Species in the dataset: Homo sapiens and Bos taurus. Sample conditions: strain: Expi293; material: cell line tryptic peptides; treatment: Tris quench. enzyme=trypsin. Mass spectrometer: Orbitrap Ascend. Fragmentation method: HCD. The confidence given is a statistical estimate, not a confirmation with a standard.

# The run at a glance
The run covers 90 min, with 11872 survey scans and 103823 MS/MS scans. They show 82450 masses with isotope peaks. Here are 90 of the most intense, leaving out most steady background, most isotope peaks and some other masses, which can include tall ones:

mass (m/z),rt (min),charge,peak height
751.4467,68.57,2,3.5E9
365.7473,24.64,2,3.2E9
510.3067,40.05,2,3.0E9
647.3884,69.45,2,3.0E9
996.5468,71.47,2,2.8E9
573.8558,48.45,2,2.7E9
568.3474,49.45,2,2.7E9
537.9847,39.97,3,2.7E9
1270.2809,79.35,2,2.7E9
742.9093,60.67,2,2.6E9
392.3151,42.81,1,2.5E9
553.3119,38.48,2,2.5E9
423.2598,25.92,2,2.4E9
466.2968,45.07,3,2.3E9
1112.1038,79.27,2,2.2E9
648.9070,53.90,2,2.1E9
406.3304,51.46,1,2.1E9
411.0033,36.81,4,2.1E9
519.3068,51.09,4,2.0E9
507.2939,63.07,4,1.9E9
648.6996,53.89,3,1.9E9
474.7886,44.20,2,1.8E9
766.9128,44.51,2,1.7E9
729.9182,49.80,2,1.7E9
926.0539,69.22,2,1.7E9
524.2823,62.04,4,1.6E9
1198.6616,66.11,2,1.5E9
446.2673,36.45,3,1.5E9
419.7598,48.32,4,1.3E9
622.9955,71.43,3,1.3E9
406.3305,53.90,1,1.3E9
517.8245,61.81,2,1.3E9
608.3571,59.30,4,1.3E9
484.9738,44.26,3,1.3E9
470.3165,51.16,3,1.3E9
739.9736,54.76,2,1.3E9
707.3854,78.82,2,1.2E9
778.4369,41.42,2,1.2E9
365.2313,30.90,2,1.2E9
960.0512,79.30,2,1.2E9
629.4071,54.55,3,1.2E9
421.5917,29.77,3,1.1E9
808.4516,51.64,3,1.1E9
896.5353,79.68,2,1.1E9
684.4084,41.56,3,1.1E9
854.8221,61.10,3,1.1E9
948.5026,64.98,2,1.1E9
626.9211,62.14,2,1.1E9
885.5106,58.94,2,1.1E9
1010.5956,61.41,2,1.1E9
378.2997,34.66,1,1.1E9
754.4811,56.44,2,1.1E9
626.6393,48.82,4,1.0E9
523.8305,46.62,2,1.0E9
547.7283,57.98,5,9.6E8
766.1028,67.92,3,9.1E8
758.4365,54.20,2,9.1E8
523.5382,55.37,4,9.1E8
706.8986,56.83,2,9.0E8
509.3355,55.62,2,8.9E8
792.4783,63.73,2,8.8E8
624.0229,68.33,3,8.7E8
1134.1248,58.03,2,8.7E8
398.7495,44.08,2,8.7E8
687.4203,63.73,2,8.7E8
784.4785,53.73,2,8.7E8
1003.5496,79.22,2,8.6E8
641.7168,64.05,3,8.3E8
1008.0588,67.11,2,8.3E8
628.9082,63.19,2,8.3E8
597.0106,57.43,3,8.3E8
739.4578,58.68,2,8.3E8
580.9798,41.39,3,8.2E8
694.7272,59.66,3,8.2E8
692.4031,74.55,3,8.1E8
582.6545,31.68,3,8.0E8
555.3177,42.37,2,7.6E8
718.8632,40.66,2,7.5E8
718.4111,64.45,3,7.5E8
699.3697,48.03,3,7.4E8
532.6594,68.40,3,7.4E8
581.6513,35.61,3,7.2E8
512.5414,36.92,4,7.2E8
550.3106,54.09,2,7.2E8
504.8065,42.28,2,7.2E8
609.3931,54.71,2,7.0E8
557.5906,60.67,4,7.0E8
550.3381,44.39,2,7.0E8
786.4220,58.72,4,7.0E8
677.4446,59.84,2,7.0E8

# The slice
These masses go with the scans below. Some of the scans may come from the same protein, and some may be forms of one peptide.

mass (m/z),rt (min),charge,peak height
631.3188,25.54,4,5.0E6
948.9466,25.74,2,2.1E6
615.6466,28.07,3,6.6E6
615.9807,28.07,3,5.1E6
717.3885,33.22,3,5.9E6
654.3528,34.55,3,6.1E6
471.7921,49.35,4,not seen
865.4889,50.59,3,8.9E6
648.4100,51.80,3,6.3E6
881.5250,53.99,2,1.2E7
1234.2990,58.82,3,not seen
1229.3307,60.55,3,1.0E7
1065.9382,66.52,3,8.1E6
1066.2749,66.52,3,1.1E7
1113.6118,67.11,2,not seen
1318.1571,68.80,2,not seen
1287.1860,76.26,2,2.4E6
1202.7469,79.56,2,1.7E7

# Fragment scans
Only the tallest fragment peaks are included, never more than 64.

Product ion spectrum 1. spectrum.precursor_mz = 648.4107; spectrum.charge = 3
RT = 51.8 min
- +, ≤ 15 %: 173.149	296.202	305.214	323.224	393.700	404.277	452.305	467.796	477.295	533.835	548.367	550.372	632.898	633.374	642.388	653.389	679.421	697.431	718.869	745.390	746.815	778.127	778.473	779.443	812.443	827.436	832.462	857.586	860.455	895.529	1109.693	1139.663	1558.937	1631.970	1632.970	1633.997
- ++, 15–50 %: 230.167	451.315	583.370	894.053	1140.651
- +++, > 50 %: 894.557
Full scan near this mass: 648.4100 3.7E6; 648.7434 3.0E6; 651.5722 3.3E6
Interpreted peaks: 305.214 (intact tag); 451.315 (y_1); 477.295 (b_3++); 533.835 (b_4++); 583.370 (b_5++); 632.898 (b_6++); 679.421 (y_3)
Peptide: [+304.2071]-K[+304.2071]SELVVEVK[+304.2071]
How sure: 99%
Source protein: Cell surface glycoprotein MUC18 (MCAM, P43121)

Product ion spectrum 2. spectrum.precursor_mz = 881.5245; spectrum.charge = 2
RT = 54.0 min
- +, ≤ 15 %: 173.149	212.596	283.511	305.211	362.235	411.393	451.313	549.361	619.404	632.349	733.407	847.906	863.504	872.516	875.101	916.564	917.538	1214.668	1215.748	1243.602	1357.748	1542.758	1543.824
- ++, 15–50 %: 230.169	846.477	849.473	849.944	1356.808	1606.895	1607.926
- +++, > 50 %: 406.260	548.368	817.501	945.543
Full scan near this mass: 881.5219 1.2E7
Interpreted peaks: 305.211 (intact tag); 406.260 (b_1); 451.313 (y_1); 548.368 (y_2); 619.404 (y_3); 632.349 (b_3); 733.407 (b_4); 817.501 (y_5); 846.477 (b_5); 872.516 (parent-H2O++); 916.564 (y_6); 945.543 (b_6); 1214.668 (b_9); 1356.808 (y_10)
Peptide: [+304.2071]-TPETLVPTAPK[+304.2071]
How sure: 99%
Source protein: Mediator of DNA damage checkpoint protein 1 (MDC1, Q14676)

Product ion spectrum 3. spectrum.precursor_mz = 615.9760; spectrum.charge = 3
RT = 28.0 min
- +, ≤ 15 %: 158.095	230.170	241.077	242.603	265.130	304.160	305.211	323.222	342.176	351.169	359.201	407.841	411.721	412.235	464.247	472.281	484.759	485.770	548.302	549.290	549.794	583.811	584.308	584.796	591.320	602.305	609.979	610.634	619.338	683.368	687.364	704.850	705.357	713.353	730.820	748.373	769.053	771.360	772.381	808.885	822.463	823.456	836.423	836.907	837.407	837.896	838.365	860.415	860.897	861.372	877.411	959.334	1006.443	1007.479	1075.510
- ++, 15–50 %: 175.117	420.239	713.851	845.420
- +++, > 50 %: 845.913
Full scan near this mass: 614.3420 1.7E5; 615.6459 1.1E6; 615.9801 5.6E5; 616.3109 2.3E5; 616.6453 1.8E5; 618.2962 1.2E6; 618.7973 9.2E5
Interpreted peaks: 158.095 (y_1-NH3); 175.117 (y_1); 305.211 (intact tag); 342.176 (y_3-NH3); 359.201 (y_3); 420.239 (b_1); 472.281 (y_4); 484.759 (y_8++); 548.302 (b_2); 549.290 (y_9++); 549.794 (y_9++ M+1); 602.305 (b_3-NH3); 609.979 (parent-NH3+++); 619.338 (b_3); 704.850 (y_12-NH3++); 705.357 (y_12-NH3++ M+1); 713.353 (y_12++); 713.851 (y_12++ M+1); 748.373 (b_4); 822.463 (y_7-NH3); 877.411 (b_5); 1006.443 (b_6)
Peptide: [+304.2071]-DQAEEEPNRIPSR as its M+1 isotope
How sure: 90%
Source protein: Mediator of DNA damage checkpoint protein 1 (MDC1, Q14676)

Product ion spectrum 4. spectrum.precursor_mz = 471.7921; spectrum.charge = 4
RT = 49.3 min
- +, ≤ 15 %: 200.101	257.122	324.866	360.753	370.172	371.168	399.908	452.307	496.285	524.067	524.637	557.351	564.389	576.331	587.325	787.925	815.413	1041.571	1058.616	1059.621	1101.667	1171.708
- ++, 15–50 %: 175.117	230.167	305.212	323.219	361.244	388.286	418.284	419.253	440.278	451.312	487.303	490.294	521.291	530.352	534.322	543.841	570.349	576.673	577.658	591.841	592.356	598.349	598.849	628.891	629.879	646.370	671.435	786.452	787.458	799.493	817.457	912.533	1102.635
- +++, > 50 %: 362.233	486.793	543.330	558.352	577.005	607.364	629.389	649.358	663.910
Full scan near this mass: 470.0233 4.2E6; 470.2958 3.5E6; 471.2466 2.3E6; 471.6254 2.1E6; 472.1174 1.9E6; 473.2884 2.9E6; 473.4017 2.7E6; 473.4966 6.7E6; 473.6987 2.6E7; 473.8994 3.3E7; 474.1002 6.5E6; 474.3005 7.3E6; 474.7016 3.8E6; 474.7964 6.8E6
Interpreted peaks: 175.117 (y_1); 305.212 (intact tag); 324.866 (y_5+++); 360.753 (y_3++); 362.233 (b_1); 486.793 (y_5++); 530.352 (a_3); 543.330 (y_6++); 558.352 (b_3); 598.849 (y_7-NH3++); 607.364 (y_7++); 663.910 (y_8++); 671.435 (b_4); 799.493 (b_5)
Peptide: [+304.2071]-GPVLQLHDLK[+304.2071]R
How sure: 99%
Source protein: Cell surface glycoprotein MUC18 (MCAM, P43121)

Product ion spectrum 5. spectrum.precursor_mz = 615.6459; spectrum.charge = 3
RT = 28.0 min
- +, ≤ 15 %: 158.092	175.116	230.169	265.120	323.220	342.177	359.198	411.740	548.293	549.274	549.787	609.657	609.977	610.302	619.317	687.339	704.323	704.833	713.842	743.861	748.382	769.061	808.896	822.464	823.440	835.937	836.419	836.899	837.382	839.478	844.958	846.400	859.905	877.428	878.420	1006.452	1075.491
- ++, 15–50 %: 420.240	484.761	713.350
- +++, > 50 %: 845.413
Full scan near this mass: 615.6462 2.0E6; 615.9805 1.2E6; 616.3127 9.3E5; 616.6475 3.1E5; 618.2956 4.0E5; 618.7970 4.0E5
Interpreted peaks: 158.092 (y_1-NH3); 175.116 (y_1); 342.177 (y_3-NH3); 359.198 (y_3); 420.240 (b_1); 484.761 (y_8++); 548.293 (b_2); 549.274 (y_9++); 609.977 (parent-NH3+++); 687.339 (b_9++); 704.833 (y_12-NH3++); 713.350 (y_12++); 743.861 (b_10++); 748.382 (b_4); 822.464 (y_7-NH3); 839.478 (y_7); 877.428 (b_5); 1006.452 (b_6)
Peptide: [+304.2071]-DQAEEEPNRIPSR
How sure: 99%
Source protein: Mediator of DNA damage checkpoint protein 1 (MDC1, Q14676)

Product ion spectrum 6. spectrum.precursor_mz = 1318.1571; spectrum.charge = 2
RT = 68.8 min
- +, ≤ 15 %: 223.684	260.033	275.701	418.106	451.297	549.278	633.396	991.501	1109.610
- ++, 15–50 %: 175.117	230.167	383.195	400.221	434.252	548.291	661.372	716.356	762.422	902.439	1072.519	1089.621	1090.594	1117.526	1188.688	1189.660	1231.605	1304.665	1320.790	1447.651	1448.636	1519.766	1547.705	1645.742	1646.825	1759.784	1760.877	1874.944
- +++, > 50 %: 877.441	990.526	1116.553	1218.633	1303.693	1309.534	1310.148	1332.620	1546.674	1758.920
Interpreted peaks: 175.117 (y_1); 383.195 (y_3-NH3); 400.221 (y_3); 434.252 (b_1); 548.291 (b_2); 633.396 (a_3); 661.372 (b_3); 716.356 (y_6); 762.422 (b_4); 877.441 (b_5); 902.439 (y_8); 990.526 (b_6); 1089.621 (b_7); 1116.553 (y_10); 1188.688 (b_8); 1231.605 (y_11); 1303.693 (b_9); 1332.620 (y_12); 1447.651 (y_13); 1519.766 (b_11); 1758.920 (y_16)
Peptide: [+304.2071]-ENLTDLVVDTDTLGESTQPQR
How sure: 99%
Source protein: Mediator of DNA damage checkpoint protein 1 (MDC1, Q14676)

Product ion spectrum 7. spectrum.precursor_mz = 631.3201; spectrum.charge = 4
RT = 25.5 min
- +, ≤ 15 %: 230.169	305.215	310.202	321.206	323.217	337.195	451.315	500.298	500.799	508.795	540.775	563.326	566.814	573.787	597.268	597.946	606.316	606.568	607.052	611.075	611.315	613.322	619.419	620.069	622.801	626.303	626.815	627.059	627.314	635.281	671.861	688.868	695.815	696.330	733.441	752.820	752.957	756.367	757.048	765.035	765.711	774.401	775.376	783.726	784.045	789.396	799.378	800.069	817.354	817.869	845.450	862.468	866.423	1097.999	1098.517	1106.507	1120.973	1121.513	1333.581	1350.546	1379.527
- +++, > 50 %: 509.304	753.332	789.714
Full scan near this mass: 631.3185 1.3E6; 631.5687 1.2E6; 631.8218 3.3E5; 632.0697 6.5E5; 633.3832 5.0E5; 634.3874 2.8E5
Interpreted peaks: 310.202 (y_3++); 451.315 (y_1); 500.799 (y_6-NH3++); 509.304 (y_6++); 566.814 (y_7++); 573.787 (b_7++); 597.268 (b_12+++); 619.419 (y_3); 626.815 (parent-H2O++++); 627.059 (parent-NH3++++); 627.314 (parent-NH3++++ M+1); 635.281 (b_13+++); 688.868 (y_9++); 695.815 (b_9++); 733.441 (y_4); 753.332 (b_10++); 774.401 (b_4-NH3); 817.354 (b_11++); 866.423 (y_12++)
Peptide: [+304.2071]-SRENPEEDEDQRNPAK[+304.2071]
How sure: 99%
Source protein: Sterol O-acyltransferase 1 (SOAT1, P35610)

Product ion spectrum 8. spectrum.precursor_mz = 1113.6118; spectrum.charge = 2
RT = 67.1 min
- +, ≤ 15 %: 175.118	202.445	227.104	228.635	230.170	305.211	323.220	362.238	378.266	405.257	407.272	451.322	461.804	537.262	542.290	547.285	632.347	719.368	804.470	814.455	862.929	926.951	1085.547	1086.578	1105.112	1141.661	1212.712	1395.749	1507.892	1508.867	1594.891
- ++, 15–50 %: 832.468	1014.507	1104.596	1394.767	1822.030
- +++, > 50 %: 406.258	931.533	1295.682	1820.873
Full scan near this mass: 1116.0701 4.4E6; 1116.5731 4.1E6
Interpreted peaks: 175.118 (y_1); 305.211 (intact tag); 378.266 (a_1); 406.258 (b_1); 547.285 (y_5); 632.347 (b_3); 804.470 (a_5); 814.455 (b_5-H2O); 832.468 (b_5); 931.533 (b_6); 1014.507 (y_9); 1085.547 (y_10); 1104.596 (parent-H2O++); 1105.112 (parent-NH3++); 1141.661 (b_8); 1212.712 (b_9); 1295.682 (y_12); 1394.767 (y_13); 1594.891 (y_15)
Peptide: [+304.2071]-TPESIVPIAPELQPSTSR
How sure: 90%
Source protein: Mediator of DNA damage checkpoint protein 1 (MDC1, Q14676)

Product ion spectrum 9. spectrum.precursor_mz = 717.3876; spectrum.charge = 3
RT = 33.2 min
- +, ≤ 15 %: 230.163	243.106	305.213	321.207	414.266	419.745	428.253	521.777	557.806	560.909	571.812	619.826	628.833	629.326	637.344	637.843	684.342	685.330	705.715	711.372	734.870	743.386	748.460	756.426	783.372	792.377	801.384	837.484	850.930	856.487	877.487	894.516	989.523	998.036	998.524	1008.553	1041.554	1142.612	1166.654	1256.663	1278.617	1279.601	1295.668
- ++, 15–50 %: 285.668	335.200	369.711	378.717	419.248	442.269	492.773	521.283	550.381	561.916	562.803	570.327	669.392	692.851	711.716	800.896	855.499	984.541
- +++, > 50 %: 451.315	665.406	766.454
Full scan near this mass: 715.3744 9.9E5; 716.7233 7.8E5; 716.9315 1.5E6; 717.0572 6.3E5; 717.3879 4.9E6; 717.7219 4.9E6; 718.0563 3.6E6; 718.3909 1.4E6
Interpreted peaks: 243.106 (internal NQ); 285.668 (b_2++); 305.213 (intact tag); 335.200 (b_3++); 369.711 (b_4-H2O++); 378.717 (b_4++); 419.248 (b_5-H2O++); 419.745 (b_5-NH3++); 428.253 (b_5++); 442.269 (b_1); 451.315 (y_1); 492.773 (b_6++); 521.283 (b_7++); 550.381 (y_2); 562.803 (b_8-H2O++); 570.327 (b_2); 571.812 (b_8++); 619.826 (b_9-H2O++); 628.833 (b_9++); 665.406 (y_3); 669.392 (b_3); 684.342 (b_10-NH3++); 692.851 (b_10++); 711.716 (parent-NH3+++); 734.870 (b_11-NH3++); 743.386 (b_11++); 748.460 (y_4-H2O); 756.426 (b_4); 766.454 (y_4); 792.377 (b_12-NH3++); 800.896 (b_12++); 837.484 (b_5-H2O); 855.499 (b_5); 877.487 (y_5-NH3); 894.516 (y_5); 984.541 (b_6); 1008.553 (y_6); 1041.554 (b_7); 1142.612 (b_8); 1166.654 (y_8); 1256.663 (b_9); 1278.617 (y_9-NH3); 1295.668 (y_9)
Peptide: [+304.2071]-HQVSVEGTNQTDVK[+304.2071]
How sure: 99%
Source protein: Mediator of DNA damage checkpoint protein 1 (MDC1, Q14676)

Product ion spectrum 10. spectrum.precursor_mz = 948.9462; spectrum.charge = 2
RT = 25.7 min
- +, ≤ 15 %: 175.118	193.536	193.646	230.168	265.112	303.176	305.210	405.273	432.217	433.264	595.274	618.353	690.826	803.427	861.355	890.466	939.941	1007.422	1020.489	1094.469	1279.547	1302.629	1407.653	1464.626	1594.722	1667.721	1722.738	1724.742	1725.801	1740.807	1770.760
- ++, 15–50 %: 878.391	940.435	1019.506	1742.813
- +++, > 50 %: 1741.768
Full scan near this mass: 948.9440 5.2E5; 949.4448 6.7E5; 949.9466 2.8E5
Interpreted peaks: 175.118 (y_1); 303.176 (y_2); 305.210 (intact tag); 405.273 (a_1); 432.217 (y_3); 433.264 (b_1); 595.274 (y_4); 618.353 (b_3); 803.427 (b_5); 878.391 (y_7); 890.466 (b_6); 939.941 (parent-H2O++); 940.435 (parent-NH3++); 1007.422 (y_8); 1019.506 (b_7); 1094.469 (y_9); 1279.547 (y_11); 1302.629 (b_10); 1464.626 (y_13); 1594.722 (b_12)
Peptide: [+304.2071]-QGQGQSEPGEYEQR
How sure: 99%
Source protein: Cell surface glycoprotein MUC18 (MCAM, P43121)

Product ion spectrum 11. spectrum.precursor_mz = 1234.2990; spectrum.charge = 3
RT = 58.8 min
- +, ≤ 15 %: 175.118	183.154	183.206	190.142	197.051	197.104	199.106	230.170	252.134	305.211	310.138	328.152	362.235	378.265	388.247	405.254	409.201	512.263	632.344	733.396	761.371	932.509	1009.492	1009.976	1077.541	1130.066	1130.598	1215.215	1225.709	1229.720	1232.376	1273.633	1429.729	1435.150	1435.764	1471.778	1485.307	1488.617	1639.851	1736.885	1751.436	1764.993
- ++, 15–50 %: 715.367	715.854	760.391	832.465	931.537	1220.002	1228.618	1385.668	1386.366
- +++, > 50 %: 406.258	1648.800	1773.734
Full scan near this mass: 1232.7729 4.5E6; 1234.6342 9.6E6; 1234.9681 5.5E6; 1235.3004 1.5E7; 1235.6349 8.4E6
Interpreted peaks: 175.118 (y_1); 305.211 (intact tag); 378.265 (a_1); 406.258 (b_1); 632.344 (b_3); 715.367 (y_13++); 733.396 (b_4); 760.391 (y_7); 832.465 (b_5); 931.537 (b_6); 1009.492 (y_19++); 1130.066 (y_21++); 1228.618 (parent-NH3+++); 1273.633 (y_12); 1385.668 (y_26++); 1429.729 (y_13)
Peptide: [+304.2071]-TPETVVPTALELQPSTSTDRPVTSEPTSQATR
How sure: 90%
Source protein: Mediator of DNA damage checkpoint protein 1 (MDC1, Q14676)

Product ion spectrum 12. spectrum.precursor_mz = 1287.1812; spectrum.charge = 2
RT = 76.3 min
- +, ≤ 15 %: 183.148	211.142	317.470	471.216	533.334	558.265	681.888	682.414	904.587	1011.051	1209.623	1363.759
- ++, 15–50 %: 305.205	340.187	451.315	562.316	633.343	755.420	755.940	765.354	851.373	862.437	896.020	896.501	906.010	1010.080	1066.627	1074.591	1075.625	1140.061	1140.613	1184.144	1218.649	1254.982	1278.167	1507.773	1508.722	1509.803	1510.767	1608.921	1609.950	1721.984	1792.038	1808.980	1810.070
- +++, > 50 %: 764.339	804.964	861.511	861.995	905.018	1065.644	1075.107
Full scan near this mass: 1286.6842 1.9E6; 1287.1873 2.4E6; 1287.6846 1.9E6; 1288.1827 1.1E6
Interpreted peaks: 183.148 (internal PL-CO); 211.142 (internal PL); 562.316 (b_2); 633.343 (b_3); 764.339 (y_7); 804.964 (b_9++); 851.373 (y_8); 861.511 (b_10++); 896.020 (b_11-H2O++); 896.501 (b_11-NH3++); 905.018 (b_11++); 1010.080 (b_13++); 1065.644 (b_4); 1074.591 (b_14++); 1218.649 (b_17-NH3++); 1278.167 (parent-NH3++); 1608.921 (b_9); 1721.984 (b_10); 1792.038 (b_11-NH3)
Peptide: [+304.2071]-QEAK[+304.2071]PEAFVLSPLEMSST as its M+1 isotope
How sure: 90%
Source protein: Mediator of DNA damage checkpoint protein 1 (MDC1, Q14676)

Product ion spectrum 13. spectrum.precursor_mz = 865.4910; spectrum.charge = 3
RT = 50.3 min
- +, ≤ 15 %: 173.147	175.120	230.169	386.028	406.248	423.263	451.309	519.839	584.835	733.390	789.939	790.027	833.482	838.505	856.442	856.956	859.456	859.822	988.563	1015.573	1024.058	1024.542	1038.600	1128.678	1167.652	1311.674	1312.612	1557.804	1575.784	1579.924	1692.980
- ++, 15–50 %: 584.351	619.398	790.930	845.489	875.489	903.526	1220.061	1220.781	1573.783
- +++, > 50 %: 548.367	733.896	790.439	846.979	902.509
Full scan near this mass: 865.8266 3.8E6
Interpreted peaks: 423.263 (y_5++); 451.309 (y_1); 548.367 (y_2); 584.351 (b_5++); 619.398 (y_3); 733.896 (b_8++); 790.439 (b_9++); 845.489 (y_5); 846.979 (b_10++); 859.822 (parent-NH3+++); 875.489 (b_11++); 902.509 (y_6); 988.563 (b_13++); 1024.058 (b_14++); 1128.678 (y_8); 1692.980 (b_10)
Peptide: [+304.2071]-TK[+304.2071]AEEPSDLIGPEAPK[+304.2071]
How sure: 90%
Source protein: NF-kappa-B-activating protein (NKAP, Q8N5F7)

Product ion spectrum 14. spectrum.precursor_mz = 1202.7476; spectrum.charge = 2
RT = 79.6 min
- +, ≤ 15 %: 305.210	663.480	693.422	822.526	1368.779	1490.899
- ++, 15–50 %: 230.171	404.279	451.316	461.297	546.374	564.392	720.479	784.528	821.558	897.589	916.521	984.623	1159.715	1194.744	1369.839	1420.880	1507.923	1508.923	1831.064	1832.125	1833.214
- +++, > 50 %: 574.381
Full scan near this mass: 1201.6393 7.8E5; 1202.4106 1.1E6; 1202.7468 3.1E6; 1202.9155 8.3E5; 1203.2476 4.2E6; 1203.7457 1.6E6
Interpreted peaks: 305.210 (intact tag); 404.279 (b_1); 451.316 (y_1); 461.297 (b_2); 564.392 (y_2); 574.381 (b_3); 663.480 (y_3); 720.479 (y_4); 784.528 (b_5); 897.589 (b_6); 984.623 (b_7); 1194.744 (y_8); 1420.880 (y_10); 1490.899 (y_11-NH3); 1507.923 (y_11); 1508.923 (y_11 M+1)
Peptide: [+304.2071]-VGLPLLSPEFLLTGVLK[+304.2071]
How sure: 99%
Source protein: Mediator of DNA damage checkpoint protein 1 (MDC1, Q14676)

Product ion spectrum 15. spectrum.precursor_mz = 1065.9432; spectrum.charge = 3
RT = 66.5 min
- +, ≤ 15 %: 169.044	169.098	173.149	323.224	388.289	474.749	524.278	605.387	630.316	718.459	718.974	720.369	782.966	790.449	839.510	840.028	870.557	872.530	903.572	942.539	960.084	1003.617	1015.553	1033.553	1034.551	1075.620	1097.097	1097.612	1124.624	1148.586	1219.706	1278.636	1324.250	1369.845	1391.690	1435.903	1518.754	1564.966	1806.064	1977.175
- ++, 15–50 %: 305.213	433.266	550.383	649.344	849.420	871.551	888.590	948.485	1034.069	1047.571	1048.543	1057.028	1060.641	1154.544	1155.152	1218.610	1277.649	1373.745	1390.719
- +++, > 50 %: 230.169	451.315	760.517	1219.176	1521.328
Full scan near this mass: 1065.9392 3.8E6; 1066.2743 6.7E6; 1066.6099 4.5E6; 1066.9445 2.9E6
Interpreted peaks: 305.213 (intact tag); 433.266 (b_1); 451.315 (y_1); 550.383 (y_2); 649.344 (b_3); 718.459 (y_7++); 720.369 (b_4); 760.517 (y_4); 782.966 (y_8++); 839.510 (y_9++); 849.420 (b_5); 871.551 (y_5-NH3); 888.590 (y_5); 948.485 (b_6); 960.084 (y_11++); 1003.617 (y_6); 1047.571 (b_7); 1097.097 (b_14++); 1148.586 (b_8); 1277.649 (b_9); 1373.745 (y_19-NH3++); 1390.719 (b_10); 1435.903 (y_7); 1518.754 (b_11); 1564.966 (y_8); 1806.064 (y_10)
Peptide: [+304.2071]-QSEAEVVTEIQLEK[+304.2071]DQPLVK[+304.2071]
How sure: 99%
Source protein: Mediator of DNA damage checkpoint protein 1 (MDC1, Q14676)

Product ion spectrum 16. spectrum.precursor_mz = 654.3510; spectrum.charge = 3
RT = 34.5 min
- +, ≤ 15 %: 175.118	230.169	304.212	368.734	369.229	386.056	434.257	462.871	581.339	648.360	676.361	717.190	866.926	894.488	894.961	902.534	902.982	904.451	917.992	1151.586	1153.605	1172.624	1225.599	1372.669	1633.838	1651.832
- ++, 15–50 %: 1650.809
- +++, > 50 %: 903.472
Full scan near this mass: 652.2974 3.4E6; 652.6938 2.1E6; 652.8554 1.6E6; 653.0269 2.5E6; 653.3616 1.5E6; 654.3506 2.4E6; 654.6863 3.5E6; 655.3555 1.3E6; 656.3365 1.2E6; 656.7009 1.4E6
Interpreted peaks: 175.118 (y_1); 304.212 (y_2++); 368.734 (y_3++); 434.257 (b_1); 648.360 (parent-H2O+++); 676.361 (b_3); 1172.624 (y_7); 1225.599 (b_8)
Peptide: [+304.2071]-ENQIYSADEK[+304.2071]R
How sure: 99%
Source protein: NF-kappa-B-activating protein (NKAP, Q8N5F7) (or a close relative)

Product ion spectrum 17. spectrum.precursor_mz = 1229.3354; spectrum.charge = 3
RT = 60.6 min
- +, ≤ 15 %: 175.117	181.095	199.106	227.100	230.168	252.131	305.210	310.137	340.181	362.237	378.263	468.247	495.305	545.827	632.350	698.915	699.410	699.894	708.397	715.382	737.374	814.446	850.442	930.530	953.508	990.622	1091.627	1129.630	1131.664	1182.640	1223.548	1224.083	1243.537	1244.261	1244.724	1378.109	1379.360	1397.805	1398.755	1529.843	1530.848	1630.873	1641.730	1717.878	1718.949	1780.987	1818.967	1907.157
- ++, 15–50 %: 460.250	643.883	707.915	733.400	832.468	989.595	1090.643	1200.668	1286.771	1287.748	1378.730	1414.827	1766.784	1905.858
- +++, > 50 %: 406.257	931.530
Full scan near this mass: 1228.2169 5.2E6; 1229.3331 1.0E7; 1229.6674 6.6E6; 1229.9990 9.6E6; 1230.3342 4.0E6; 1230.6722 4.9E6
Interpreted peaks: 175.117 (y_1); 181.095 (internal PT-H2O); 199.106 (internal PT); 227.100 (internal PE); 305.210 (intact tag); 340.181 (internal PEL); 378.263 (a_1); 406.257 (b_1); 460.250 (y_4); 495.305 (y_6++); 545.827 (y_7++); 632.350 (b_3); 643.883 (y_9++); 698.915 (y_10-H2O++); 699.410 (y_10-NH3++); 707.915 (y_10++); 715.382 (b_4-H2O); 733.400 (b_4); 814.446 (b_5-H2O); 832.468 (b_5); 931.530 (b_6); 953.508 (y_15++); 989.595 (y_6); 1090.643 (y_7); 1129.630 (b_8); 1182.640 (b_9-H2O); 1200.668 (b_9); 1286.771 (y_9); 1397.805 (y_10-NH3); 1414.827 (y_10); 1529.843 (y_11); 1530.848 (y_11 M+1); 1630.873 (y_12); 1780.987 (b_14); 1818.967 (y_14)
Peptide: [+304.2071]-TPETVVPTAPELQISTSTDQPVTPK[+304.2071]PTSR
How sure: 99%
Source protein: Mediator of DNA damage checkpoint protein 1 (MDC1, Q14676)

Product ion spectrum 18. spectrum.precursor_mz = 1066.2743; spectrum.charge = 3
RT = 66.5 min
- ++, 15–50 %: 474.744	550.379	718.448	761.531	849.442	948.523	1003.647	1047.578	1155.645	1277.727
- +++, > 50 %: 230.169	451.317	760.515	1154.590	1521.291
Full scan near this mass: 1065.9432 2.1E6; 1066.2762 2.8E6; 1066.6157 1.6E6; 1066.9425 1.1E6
Interpreted peaks: 451.317 (y_1); 550.379 (y_2); 718.448 (y_7++); 760.515 (y_4); 849.442 (b_5); 1047.578 (b_7)
Peptide: [+304.2071]-QSEAEVVTEIQLEK[+304.2071]DQPLVK[+304.2071] as its M+1 isotope
How sure: 90%
Source protein: Mediator of DNA damage checkpoint protein 1 (MDC1, Q14676)

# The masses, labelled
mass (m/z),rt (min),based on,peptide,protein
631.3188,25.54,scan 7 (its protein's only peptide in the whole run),[+304.2071]-SRENPEEDEDQRNPAK[+304.2071],SOAT1 (rests on one peptide)
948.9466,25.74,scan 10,[+304.2071]-QGQGQSEPGEYEQR,MCAM
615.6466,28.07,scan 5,[+304.2071]-DQAEEEPNRIPSR,MDC1
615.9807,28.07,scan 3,[+304.2071]-DQAEEEPNRIPSR as its M+1 isotope,MDC1
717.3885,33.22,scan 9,[+304.2071]-HQVSVEGTNQTDVK[+304.2071],MDC1
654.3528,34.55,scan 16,[+304.2071]-ENQIYSADEK[+304.2071]R,NKAP (or a close relative)
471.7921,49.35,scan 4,[+304.2071]-GPVLQLHDLK[+304.2071]R,MCAM
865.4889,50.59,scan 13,[+304.2071]-TK[+304.2071]AEEPSDLIGPEAPK[+304.2071],NKAP
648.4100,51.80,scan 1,[+304.2071]-K[+304.2071]SELVVEVK[+304.2071],MCAM
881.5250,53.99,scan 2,[+304.2071]-TPETLVPTAPK[+304.2071],MDC1
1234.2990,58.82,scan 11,[+304.2071]-TPETVVPTALELQPSTSTDRPVTSEPTSQATR,MDC1
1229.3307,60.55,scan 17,[+304.2071]-TPETVVPTAPELQISTSTDQPVTPK[+304.2071]PTSR,MDC1
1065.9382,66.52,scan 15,[+304.2071]-QSEAEVVTEIQLEK[+304.2071]DQPLVK[+304.2071],MDC1
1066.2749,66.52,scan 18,[+304.2071]-QSEAEVVTEIQLEK[+304.2071]DQPLVK[+304.2071] as its M+1 isotope,MDC1
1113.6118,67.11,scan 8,[+304.2071]-TPESIVPIAPELQPSTSR,MDC1
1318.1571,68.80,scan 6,[+304.2071]-ENLTDLVVDTDTLGESTQPQR,MDC1
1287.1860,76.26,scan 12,[+304.2071]-QEAK[+304.2071]PEAFVLSPLEMSST as its M+1 isotope,MDC1
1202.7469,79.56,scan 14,[+304.2071]-VGLPLLSPEFLLTGVLK[+304.2071],MDC1

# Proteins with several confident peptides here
- Scans 1, 4 and 10: 3 peptides of Cell surface glycoprotein MUC18 (MCAM, P43121). These scans cover residues 78-91, 389-399 and 605-613 of its 646 residues.
- Scans 2, 3, 5, 6, 8, 9, 11, 12, 14, 15, 17 and 18: 10 peptides of Mediator of DNA damage checkpoint protein 1 (MDC1, Q14676). These scans cover residues 247-266, 541-554, 643-663, 1198-1229, 1321-1349, 1403-1413, 1567-1584, 1867-1879 and 2055-2089 of its 2089 residues.
- Scans 13 and 16: 2 peptides of NF-kappa-B-activating protein (NKAP, Q8N5F7). These scans cover residues 282-297 and 370-380 of its 415 residues. 1 of the peptides could also come from a close relative.